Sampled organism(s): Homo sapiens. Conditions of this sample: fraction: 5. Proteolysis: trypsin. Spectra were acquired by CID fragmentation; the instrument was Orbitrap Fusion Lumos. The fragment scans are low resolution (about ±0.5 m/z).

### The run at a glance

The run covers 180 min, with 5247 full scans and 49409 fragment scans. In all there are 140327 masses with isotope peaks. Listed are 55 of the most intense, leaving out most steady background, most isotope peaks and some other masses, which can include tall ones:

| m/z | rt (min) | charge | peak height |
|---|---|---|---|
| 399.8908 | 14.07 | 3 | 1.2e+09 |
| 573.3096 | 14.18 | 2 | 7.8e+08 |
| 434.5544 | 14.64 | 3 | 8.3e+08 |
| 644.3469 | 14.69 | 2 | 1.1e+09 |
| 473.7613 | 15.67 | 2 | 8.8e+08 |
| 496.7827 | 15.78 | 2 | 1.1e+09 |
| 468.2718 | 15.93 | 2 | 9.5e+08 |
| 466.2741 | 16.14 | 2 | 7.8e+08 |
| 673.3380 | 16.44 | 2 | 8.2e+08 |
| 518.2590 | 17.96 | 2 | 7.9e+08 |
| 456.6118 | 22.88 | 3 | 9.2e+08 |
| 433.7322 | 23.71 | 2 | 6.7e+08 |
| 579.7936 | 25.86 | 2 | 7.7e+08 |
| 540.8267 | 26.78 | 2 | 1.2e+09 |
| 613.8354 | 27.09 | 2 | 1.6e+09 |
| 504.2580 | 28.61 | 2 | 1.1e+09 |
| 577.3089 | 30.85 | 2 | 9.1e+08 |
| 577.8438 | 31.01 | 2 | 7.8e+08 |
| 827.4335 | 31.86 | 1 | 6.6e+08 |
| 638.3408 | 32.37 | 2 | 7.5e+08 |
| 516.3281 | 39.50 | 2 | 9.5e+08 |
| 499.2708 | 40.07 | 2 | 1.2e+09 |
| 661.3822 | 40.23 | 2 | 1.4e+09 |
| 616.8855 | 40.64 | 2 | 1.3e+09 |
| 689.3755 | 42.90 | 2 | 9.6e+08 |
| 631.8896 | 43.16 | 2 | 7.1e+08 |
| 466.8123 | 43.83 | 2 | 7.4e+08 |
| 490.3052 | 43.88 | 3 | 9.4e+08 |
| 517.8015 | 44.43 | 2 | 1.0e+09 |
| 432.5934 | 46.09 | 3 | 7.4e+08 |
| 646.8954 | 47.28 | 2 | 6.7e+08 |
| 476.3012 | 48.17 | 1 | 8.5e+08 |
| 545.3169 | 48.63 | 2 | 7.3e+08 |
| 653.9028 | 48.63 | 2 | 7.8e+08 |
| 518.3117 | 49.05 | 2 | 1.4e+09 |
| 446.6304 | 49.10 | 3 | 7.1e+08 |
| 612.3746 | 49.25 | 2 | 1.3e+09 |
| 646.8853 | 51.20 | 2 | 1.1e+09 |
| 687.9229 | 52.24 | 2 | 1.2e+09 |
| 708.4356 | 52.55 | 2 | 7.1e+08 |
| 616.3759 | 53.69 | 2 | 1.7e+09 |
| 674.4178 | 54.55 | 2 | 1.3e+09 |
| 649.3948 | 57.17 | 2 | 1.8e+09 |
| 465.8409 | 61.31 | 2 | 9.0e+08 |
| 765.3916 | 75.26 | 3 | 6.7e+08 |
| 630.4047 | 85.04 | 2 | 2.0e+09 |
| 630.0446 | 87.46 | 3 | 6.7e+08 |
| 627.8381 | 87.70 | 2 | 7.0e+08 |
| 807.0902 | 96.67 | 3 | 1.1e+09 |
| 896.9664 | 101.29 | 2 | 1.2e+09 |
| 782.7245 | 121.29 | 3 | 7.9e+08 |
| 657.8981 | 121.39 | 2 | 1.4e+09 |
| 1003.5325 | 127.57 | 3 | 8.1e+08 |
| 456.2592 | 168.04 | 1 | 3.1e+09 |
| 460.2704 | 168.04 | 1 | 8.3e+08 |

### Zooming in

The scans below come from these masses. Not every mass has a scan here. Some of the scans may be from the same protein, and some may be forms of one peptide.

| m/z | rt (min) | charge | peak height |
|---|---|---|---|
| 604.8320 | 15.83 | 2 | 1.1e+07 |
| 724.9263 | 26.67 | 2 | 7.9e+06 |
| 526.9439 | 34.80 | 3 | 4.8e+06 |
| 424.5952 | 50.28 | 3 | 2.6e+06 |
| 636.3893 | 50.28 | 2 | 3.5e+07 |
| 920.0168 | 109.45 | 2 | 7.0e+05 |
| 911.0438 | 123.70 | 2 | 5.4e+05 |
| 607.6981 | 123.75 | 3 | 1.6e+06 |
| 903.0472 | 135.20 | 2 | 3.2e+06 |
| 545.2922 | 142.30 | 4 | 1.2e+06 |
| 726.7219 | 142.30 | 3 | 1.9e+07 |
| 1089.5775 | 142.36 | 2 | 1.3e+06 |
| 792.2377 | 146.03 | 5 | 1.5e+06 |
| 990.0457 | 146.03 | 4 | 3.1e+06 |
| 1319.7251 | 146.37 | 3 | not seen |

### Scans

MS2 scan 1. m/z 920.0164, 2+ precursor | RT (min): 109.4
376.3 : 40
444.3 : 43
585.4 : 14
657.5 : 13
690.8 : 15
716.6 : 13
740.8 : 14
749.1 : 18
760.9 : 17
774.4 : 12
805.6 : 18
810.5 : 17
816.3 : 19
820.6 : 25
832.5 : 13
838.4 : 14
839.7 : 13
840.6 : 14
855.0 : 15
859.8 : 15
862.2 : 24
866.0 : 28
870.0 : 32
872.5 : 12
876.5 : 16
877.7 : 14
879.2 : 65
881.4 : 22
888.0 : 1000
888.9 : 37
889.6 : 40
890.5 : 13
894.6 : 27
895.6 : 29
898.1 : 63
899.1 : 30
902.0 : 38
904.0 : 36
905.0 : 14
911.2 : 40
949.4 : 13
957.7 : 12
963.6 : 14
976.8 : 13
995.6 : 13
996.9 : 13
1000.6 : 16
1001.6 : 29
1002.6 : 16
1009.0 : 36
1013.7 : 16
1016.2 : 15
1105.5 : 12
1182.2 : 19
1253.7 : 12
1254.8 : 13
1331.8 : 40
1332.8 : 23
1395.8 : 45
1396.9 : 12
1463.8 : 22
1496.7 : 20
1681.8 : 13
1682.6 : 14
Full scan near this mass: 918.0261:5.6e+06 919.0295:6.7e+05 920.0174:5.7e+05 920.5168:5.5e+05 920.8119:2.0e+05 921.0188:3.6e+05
Ion assignments: y1 +K[TMT6plex] (376.3), y9 (1395.8), y10 +T (1496.7), b2 +[TMT6plex]-LT (444.3), b6 (963.6), b9 +QQL (1332.8), b10 +M (1463.8), precursor-H2O++ (911.2), y9 isotope (1396.9)
Candidate sequences:
1. [TMT6plex]-LTPQM[Oxidation]FQQLMK[TMT6plex] - 90%
Protein: Eukaryotic translation initiation factor 4 gamma 1 (EIF4G1, Q04637)

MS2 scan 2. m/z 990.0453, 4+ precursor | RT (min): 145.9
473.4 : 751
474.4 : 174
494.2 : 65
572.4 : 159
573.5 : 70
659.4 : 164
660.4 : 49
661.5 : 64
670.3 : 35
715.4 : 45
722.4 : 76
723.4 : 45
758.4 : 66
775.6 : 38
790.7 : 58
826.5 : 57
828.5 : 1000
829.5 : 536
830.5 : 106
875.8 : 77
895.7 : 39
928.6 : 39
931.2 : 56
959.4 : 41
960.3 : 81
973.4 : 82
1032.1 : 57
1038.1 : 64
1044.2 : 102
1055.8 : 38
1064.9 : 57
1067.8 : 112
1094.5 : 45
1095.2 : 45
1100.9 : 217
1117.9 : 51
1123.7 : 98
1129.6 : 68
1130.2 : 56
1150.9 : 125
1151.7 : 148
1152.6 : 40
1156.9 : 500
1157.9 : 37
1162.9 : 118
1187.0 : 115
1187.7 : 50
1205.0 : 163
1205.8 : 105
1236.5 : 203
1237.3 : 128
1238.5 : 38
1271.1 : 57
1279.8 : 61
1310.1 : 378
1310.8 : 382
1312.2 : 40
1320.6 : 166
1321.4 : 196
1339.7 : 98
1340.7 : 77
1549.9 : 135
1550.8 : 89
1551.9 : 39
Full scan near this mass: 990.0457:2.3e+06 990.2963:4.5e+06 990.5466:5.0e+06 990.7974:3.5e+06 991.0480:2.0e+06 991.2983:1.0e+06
Ion assignments: y2 +PK[TMT6plex] (473.4), y3 +V (572.4), y4 +S (659.4), y5 +V (758.4), y7 +VA (928.6), y22++ (1205.0), y24++ +PI (1310.1), b5 (715.4), b6 +L (828.5), b9 +PPE (1151.7), b11 +ST (1339.7), b13 +PI (1549.9), b17++ (973.4), a9 (1123.7), y2 isotope (474.4), y3 isotope (573.5), y4 isotope (660.4), b6 isotope (829.5), b9 isotope (1152.6), b11 isotope (1340.7), b13 isotope (1550.8)
Candidate sequences:
1. [TMT6plex]-GGEELLPPESTPIPANLSQNLEAAAATQVAVSVPK[TMT6plex] - 90%
Protein: Eukaryotic translation initiation factor 4 gamma 1 (EIF4G1, Q04637)

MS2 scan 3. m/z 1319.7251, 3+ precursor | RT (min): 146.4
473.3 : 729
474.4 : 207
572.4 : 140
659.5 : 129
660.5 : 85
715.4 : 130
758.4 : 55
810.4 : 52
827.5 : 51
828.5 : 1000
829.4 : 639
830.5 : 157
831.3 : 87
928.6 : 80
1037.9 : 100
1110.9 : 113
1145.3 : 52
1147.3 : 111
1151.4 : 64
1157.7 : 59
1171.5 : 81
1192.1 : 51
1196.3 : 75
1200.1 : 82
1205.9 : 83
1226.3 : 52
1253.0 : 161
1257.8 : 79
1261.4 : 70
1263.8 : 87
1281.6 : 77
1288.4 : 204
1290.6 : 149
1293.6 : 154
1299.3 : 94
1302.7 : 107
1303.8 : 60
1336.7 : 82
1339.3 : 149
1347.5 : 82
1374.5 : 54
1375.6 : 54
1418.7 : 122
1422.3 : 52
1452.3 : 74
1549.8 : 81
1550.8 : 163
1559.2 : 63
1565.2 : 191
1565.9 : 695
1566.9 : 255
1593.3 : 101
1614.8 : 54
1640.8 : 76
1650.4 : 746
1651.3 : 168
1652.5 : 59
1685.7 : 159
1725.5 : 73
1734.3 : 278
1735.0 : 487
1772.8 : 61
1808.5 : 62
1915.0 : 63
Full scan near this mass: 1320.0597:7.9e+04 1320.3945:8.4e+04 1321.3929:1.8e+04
Same neutral mass as scan 2, in a different charge state and at about the same time. The peaks in common include that scan's b5, b6, b13, y3, y4, y5 and y7.
Ion assignments: y3 +VPK[TMT6plex] (572.4), y4 +S (659.5), y5 +V (758.4), y7 +VA (928.6), y9 +TQ (1157.7), y23++ (1261.4), b5 (715.4), b6 +L (828.5), b13 (1549.8), y21-H2O++ (1147.3), b6-H2O (810.4), b12-H2O (1418.7), b31-H2O++ (1640.8), y2 or b3 (473.3), b29++ or y29++ (1565.2)
Candidate sequences:
1. [TMT6plex]-GGEELLPPESTPIPANLSQNLEAAAATQVAVSVPK[TMT6plex] - 90%
Protein: Eukaryotic translation initiation factor 4 gamma 1 (EIF4G1, Q04637)

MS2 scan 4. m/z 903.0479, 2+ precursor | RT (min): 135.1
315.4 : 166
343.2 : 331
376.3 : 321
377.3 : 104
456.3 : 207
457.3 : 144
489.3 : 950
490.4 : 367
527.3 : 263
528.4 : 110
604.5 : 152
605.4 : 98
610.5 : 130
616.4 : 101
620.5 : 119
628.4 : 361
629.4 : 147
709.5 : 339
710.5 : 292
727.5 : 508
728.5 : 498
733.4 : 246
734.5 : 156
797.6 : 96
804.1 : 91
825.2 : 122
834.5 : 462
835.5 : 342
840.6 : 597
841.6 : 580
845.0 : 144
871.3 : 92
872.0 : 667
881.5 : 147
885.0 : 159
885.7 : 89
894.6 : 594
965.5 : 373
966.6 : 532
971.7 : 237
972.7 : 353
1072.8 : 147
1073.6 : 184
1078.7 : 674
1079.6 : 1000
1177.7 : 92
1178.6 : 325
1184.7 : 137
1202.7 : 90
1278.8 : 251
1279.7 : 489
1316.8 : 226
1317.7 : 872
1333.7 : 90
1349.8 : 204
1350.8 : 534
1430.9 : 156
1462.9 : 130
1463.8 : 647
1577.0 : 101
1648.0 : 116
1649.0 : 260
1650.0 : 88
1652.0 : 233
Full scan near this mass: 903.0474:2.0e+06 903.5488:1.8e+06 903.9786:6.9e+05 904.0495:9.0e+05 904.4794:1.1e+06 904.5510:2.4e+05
Ion assignments: y1 +K[TMT6plex] (376.3), y2 +I (489.3), y3 +D (604.5), y4 +E (733.4), y5 +T (834.5), y6 +M (965.5), y7 +L (1078.7), y8 +V (1177.7), y9 +T (1278.8), y10 +A (1349.8), y11 +I (1462.9), b1 +[TMT6plex]-I (343.2), b2 +I (456.3), b3 +A (527.3), b4 +T (628.4), b5 +V (727.5), b6 +L (840.6), b7 +M (971.7), b8 +T (1072.8), b10 +ED (1316.8), b4-H2O (610.5), b5-H2O (709.5), a1 (315.4), y1 isotope (377.3), y2 isotope (490.4), b3 isotope (528.4), b4 isotope (629.4)
Candidate sequences:
1. [TMT6plex]-IIATVLMTEDIK[TMT6plex] - 99%
Protein: Eukaryotic translation initiation factor 4 gamma 1 (EIF4G1, Q04637)

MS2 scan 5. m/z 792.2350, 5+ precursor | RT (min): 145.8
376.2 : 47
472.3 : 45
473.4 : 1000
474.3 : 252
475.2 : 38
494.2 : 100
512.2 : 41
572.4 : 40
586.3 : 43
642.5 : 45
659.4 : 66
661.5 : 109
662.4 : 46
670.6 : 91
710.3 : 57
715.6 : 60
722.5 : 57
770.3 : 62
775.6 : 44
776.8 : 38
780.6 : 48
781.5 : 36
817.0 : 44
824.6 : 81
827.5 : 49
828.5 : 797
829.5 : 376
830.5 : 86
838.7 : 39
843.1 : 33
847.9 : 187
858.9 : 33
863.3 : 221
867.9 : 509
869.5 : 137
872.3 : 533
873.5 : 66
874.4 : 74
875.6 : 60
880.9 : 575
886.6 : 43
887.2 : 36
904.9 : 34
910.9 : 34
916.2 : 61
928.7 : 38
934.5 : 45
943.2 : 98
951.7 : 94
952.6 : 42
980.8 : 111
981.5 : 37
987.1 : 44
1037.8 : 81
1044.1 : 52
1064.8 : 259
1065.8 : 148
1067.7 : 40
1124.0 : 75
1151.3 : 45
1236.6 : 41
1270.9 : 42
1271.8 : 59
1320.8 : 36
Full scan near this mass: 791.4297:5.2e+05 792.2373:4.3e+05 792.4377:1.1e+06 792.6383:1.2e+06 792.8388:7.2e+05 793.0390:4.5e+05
Same neutral mass as scan 2, at another charge and at about the same time. Recurring here: scan 2's b6, y2, y3, y4 and y7.
Ion assignments: y1 +K[TMT6plex] (376.2), y2 +P (473.4), y3 +V (572.4), y4 +S (659.4), y7 +VAV (928.7), b6 (828.5), b11++ (670.6), y4-NH3 (642.5), y2 isotope (474.3)
Candidate sequences:
1. [TMT6plex]-GGEELLPPESTPIPANLSQNLEAAAATQVAVSVPK[TMT6plex] - 90%
Protein: Eukaryotic translation initiation factor 4 gamma 1 (EIF4G1, Q04637)

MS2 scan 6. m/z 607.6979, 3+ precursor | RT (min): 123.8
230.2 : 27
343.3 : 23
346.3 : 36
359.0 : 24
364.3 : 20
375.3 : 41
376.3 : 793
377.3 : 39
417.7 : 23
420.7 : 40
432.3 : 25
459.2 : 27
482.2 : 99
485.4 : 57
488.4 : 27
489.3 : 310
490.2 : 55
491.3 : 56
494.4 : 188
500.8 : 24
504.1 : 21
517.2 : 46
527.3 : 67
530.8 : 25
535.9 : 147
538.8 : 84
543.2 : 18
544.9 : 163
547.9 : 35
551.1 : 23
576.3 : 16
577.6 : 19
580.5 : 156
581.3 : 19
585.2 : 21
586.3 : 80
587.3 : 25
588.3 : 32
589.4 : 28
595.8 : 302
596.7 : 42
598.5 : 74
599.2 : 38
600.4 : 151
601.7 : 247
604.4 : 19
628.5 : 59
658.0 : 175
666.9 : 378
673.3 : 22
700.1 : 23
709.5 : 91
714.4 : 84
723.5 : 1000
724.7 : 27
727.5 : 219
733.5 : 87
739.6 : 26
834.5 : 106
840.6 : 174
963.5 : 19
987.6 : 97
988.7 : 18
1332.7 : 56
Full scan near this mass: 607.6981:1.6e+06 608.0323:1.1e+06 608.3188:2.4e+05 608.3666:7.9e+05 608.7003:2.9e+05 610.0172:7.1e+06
Relative to scan 4, this peptide measures about 15.99 Da heavier. Shared peaks include that scan's b4, b5, b6, y1, y2, y3, y4 and y5. Moved by the same mass: scan 4's b7 to 987.6, b10 to 1332.7.
Ion assignments: y1 +K[TMT6plex] (376.3), y2 +I (489.3), y3 +D (604.4), y4 +E (733.5), y5 +T (834.5), y5++ (417.7), y6++ +M[Oxidation] (491.3), y7++ +L (547.9), b1 +[TMT6plex]-I (343.3), b3 +IA (527.3), b4 +T (628.5), b5 +V (727.5), b6 +L (840.6), b7 +M[Oxidation] (987.6), b7++ (494.4), b8++ +T (544.9), b10 +ED (1332.7), b10++ (666.9), b11++ +I (723.5), y3-H2O (586.3), y6-H2O++ (482.2), y7-H2O++ (538.8), y8-H2O++ (588.3), b5-H2O (709.5), b7-H2O++ (485.4), b8-H2O++ (535.9), b10-H2O++ (658.0), b11-H2O++ (714.4), a4 or b9-H2O++ (600.4), precursor-H2O+++ (601.7), y1 isotope (377.3), y2 isotope (490.2), y3-H2O isotope (587.3), b7 isotope (988.7)
Candidate sequences:
1. [TMT6plex]-IIATVLM[Oxidation]TEDIK[TMT6plex] - 99%
Protein: Eukaryotic translation initiation factor 4 gamma 1 (EIF4G1, Q04637)

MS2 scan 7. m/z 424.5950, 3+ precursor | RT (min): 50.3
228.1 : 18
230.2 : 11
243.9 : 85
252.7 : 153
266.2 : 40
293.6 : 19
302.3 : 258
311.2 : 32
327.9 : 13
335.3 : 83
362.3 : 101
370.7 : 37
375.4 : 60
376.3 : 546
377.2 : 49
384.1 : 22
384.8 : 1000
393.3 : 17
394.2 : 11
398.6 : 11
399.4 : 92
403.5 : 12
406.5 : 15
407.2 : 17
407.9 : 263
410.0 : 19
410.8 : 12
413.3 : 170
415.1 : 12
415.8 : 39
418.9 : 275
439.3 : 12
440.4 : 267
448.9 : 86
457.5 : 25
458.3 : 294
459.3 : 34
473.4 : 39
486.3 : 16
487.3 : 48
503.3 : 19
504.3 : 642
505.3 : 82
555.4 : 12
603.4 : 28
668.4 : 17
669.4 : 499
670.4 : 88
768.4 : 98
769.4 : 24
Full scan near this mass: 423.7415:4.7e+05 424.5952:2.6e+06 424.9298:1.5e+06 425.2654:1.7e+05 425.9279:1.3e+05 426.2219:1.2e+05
Ion assignments: y1 +K[TMT6plex] (376.3), y2 +Q (504.3), y2++ (252.7), y3 +V (603.4), y3++ (302.3), y5++ +PN (407.9), b2 +[TMT6plex]-LD (458.3), b4 +PN (669.4), b4++ (335.3), b5 +V (768.4), b5++ (384.8), b6++ +Q (448.9), y2-NH3 (487.3), precursor-H2O+++ (418.9), y1 isotope (377.2), b2 isotope (459.3), y2 isotope (505.3), b4 isotope (670.4), b5 isotope (769.4)
Candidate sequences:
1. [TMT6plex]-LDPNVQK[TMT6plex] - 98%
Protein: Parafibromin (CDC73, Q6P1J9)

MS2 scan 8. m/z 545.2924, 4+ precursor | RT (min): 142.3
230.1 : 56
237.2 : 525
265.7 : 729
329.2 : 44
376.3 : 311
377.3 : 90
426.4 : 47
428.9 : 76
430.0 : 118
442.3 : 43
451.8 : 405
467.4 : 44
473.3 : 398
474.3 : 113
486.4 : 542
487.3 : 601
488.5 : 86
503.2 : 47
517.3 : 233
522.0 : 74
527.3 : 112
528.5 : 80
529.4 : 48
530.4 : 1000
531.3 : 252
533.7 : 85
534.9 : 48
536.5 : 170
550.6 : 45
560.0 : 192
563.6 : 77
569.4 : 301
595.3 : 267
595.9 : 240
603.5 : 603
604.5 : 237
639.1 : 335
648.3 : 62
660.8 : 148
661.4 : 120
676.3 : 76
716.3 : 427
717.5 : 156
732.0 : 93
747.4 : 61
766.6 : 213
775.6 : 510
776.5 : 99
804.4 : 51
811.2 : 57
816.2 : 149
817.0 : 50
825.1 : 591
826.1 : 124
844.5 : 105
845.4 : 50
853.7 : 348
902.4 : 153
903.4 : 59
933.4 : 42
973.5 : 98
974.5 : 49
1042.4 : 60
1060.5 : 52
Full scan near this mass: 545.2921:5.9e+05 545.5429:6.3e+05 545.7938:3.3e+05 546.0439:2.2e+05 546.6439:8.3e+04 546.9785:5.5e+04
Ion assignments: y1 +K[TMT6plex] (376.3), y2 +P (473.3), y2++ (237.2), y3 +G (530.4), y3++ (265.7), y6++ +NDV (430.0), y7++ +L (486.4), y8++ +F (560.0), y9++ +S (603.5), y10++ +A (639.1), y11++ +W (732.0), b4 (716.3), b5 +W (902.4), b5++ (451.8), b6 +A (973.5), b7 +S (1060.5), b9++ +FL (660.8), b11++ +ND (775.6), b12++ +V (825.1), b13++ +G (853.7), b7-H2O (1042.4), b8-H2O++ (595.3), b11-H2O++ (766.6), b12-H2O++ (816.2), y1 isotope (377.3), y3 isotope (531.3), b4 isotope (717.5), b5 isotope (903.4), b6 isotope (974.5)
Candidate sequences:
1. [TMT6plex]-EDELWASFLNDVGPK[TMT6plex] - 99%
Protein: Craniofacial development protein 1 (CFDP1, Q9UEE9)

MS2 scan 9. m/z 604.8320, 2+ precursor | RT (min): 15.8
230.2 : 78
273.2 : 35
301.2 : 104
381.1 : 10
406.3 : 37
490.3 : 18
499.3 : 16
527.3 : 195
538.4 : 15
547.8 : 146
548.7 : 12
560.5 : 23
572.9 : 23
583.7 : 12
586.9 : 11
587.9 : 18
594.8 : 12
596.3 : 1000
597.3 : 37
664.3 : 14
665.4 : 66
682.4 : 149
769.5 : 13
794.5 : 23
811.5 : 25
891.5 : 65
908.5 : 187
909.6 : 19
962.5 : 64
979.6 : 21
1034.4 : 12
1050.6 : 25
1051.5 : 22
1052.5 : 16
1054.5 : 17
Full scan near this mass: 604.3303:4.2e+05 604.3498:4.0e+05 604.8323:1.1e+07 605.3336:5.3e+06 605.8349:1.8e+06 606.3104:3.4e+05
Ion assignments: y2 +PN (230.2), y6 (682.4), y8 +PE (908.5), b3 +[TMT6plex]-APE (527.3), b7 (979.6), y6-NH3 (665.4), b7-NH3 (962.5), a1 (273.2), b1 or y3 (301.2), precursor-H2O++ (596.3), y8 isotope (909.6)
Candidate sequences:
1. [TMT6plex]-APEQRPAPN - 99%
Protein: Parafibromin (CDC73, Q6P1J9)

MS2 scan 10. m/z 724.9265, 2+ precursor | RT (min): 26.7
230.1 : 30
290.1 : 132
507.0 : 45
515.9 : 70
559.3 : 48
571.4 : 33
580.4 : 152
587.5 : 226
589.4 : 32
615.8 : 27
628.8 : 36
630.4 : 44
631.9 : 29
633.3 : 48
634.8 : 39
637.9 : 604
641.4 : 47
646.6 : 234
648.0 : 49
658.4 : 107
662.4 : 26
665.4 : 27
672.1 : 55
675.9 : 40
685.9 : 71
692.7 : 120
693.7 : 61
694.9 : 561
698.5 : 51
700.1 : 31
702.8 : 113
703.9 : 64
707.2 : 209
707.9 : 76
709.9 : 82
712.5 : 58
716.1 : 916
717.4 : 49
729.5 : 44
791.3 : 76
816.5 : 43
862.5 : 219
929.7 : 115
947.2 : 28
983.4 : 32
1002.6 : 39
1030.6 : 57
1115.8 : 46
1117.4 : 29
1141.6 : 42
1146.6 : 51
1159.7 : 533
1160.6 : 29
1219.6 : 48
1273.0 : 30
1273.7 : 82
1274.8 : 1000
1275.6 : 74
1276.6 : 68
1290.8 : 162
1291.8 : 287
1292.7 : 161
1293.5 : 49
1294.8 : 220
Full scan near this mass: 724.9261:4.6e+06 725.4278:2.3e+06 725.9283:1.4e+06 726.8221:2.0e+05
Ion assignments: y2 +DR (290.1), y5 +LTE (633.3), y7 +AS (791.3), y8 +A (862.5), b1 +[TMT6plex]-K[TMT6plex] (587.5), b2 +A (658.4), b3 +A (729.5), b4 +S (816.5), b5 +L (929.7), b6 +T (1030.6), b7 +E (1159.7), b7++ (580.4), b8 +D (1274.8), b8++ (637.9), b2-NH3 (641.4), b3-NH3 (712.5), b7-H2O (1141.6), a1 (559.3), a2 (630.4), precursor-H2O++ (716.1), b7 isotope (1160.6), b8 isotope (1275.6)
Candidate sequences:
1. [TMT6plex]-K[TMT6plex]AASLTEDR - 99%
Protein: Eukaryotic translation initiation factor 4 gamma 1 (EIF4G1, Q04637)

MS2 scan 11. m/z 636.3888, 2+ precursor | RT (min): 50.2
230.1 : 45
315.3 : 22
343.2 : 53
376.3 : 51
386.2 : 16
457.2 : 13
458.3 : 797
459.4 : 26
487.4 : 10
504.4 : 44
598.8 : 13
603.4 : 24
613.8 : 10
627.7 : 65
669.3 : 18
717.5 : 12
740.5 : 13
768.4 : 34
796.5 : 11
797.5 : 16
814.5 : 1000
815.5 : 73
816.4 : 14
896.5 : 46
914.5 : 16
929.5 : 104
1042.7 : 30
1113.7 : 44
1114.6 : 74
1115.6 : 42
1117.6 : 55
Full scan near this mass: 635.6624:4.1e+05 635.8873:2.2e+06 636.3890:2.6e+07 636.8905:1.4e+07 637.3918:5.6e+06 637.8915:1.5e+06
The same neutral mass as scan 7, in a different charge state and at about the same time. The peaks in common include that scan's b2, b5, y1, y2 and y3.
Ion assignments: y1 +K[TMT6plex] (376.3), y2 +Q (504.4), y3 +V (603.4), y5 +PN (814.5), y6 +D (929.5), b1 +[TMT6plex]-L (343.2), b2 +D (458.3), b5 +PNV (768.4), b6 +Q (896.5), a1 (315.3), b2 isotope (459.4), y5 isotope (815.5)
Candidate sequences:
1. [TMT6plex]-LDPNVQK[TMT6plex] - 99%
Protein: Parafibromin (CDC73, Q6P1J9)

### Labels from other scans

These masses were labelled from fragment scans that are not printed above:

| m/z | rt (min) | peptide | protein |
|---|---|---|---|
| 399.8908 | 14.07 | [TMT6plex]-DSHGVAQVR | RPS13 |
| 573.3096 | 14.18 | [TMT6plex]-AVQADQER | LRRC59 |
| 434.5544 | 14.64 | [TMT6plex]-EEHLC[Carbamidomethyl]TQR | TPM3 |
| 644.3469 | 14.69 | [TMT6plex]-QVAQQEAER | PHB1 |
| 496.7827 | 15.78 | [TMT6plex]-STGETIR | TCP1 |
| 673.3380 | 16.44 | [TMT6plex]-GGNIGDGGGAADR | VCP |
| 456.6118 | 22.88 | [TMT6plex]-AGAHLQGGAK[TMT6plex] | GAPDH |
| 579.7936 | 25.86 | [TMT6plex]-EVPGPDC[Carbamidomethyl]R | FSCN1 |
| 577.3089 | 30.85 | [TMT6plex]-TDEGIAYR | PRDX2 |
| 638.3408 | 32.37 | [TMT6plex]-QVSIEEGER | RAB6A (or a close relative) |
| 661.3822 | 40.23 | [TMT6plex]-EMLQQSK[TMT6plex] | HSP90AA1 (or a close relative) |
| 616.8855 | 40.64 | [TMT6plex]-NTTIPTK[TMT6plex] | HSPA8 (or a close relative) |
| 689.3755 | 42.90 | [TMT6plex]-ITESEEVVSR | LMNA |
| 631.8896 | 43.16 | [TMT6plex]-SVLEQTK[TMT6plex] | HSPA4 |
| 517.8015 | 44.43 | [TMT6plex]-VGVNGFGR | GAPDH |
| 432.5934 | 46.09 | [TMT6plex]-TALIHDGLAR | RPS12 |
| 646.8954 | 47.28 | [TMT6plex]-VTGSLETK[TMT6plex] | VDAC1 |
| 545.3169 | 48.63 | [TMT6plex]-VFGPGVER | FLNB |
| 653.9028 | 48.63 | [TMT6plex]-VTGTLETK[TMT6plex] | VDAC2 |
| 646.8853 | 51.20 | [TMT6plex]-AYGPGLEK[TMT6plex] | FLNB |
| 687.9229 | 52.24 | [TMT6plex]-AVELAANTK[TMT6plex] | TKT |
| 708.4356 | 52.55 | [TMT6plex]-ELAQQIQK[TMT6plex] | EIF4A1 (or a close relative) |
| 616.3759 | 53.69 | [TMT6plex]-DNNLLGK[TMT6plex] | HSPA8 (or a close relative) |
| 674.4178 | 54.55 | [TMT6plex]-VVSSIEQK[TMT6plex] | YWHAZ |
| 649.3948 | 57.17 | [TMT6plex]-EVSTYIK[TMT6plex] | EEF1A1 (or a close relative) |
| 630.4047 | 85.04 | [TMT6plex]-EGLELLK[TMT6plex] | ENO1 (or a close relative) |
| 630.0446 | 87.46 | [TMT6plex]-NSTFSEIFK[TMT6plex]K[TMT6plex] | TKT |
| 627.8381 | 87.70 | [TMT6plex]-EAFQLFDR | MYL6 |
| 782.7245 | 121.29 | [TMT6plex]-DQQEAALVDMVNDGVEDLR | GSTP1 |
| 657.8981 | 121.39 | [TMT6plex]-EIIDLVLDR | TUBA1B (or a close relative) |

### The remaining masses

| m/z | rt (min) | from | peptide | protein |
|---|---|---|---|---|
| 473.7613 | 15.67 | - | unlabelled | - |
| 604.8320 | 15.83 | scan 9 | [TMT6plex]-APEQRPAPN | CDC73 |
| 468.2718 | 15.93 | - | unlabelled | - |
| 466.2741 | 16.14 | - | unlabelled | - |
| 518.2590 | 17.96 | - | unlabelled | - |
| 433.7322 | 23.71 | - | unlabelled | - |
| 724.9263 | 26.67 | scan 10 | [TMT6plex]-K[TMT6plex]AASLTEDR | EIF4G1 |
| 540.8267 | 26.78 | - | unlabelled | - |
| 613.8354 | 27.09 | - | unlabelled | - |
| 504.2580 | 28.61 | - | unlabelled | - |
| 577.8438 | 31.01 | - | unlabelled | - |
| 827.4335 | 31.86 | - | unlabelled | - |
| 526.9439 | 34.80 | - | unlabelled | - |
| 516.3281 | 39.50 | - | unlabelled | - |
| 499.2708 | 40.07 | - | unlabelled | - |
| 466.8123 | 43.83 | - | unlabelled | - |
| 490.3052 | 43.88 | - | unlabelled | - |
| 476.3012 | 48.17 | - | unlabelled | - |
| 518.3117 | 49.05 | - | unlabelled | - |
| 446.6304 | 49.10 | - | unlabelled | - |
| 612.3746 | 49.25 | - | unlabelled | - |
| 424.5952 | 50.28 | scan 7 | [TMT6plex]-LDPNVQK[TMT6plex] | CDC73 |
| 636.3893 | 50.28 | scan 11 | [TMT6plex]-LDPNVQK[TMT6plex] | CDC73 |
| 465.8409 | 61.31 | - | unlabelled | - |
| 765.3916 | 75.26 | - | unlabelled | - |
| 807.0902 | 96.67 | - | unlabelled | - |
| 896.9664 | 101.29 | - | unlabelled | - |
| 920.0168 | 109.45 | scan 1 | [TMT6plex]-LTPQM[Oxidation]FQQLMK[TMT6plex] | EIF4G1 |
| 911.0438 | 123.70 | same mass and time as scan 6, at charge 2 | [TMT6plex]-IIATVLM[Oxidation]TEDIK[TMT6plex] | EIF4G1 |
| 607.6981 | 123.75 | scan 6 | [TMT6plex]-IIATVLM[Oxidation]TEDIK[TMT6plex] | EIF4G1 |
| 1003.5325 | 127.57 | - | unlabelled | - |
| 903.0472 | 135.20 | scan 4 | [TMT6plex]-IIATVLMTEDIK[TMT6plex] | EIF4G1 |
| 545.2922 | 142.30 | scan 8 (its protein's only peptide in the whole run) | [TMT6plex]-EDELWASFLNDVGPK[TMT6plex] | CFDP1 (rests on one peptide) |
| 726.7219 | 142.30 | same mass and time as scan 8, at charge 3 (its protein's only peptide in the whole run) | [TMT6plex]-EDELWASFLNDVGPK[TMT6plex] | CFDP1 (rests on one peptide) |
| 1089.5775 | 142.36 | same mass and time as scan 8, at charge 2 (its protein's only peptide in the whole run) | [TMT6plex]-EDELWASFLNDVGPK[TMT6plex] | CFDP1 (rests on one peptide) |
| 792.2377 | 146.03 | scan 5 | [TMT6plex]-GGEELLPPESTPIPANLSQNLEAAAATQVAVSVPK[TMT6plex] | EIF4G1 |
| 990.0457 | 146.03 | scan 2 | [TMT6plex]-GGEELLPPESTPIPANLSQNLEAAAATQVAVSVPK[TMT6plex] | EIF4G1 |
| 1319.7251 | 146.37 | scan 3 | [TMT6plex]-GGEELLPPESTPIPANLSQNLEAAAATQVAVSVPK[TMT6plex] | EIF4G1 |
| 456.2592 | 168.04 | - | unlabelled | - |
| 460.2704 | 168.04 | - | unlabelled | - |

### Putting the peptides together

- Scans 1, 2, 3, 4, 5, 6 and 10: 4 peptides of Eukaryotic translation initiation factor 4 gamma 1 (EIF4G1, Q04637). These scans cover residues 479-513, 715-726, 771-781 and 1206-1214 of its 1599 residues.
- Scans 7, 9 and 11: 2 peptides of Parafibromin (CDC73, Q6P1J9). These scans cover residues 264-272 and 485-491 of its 531 residues.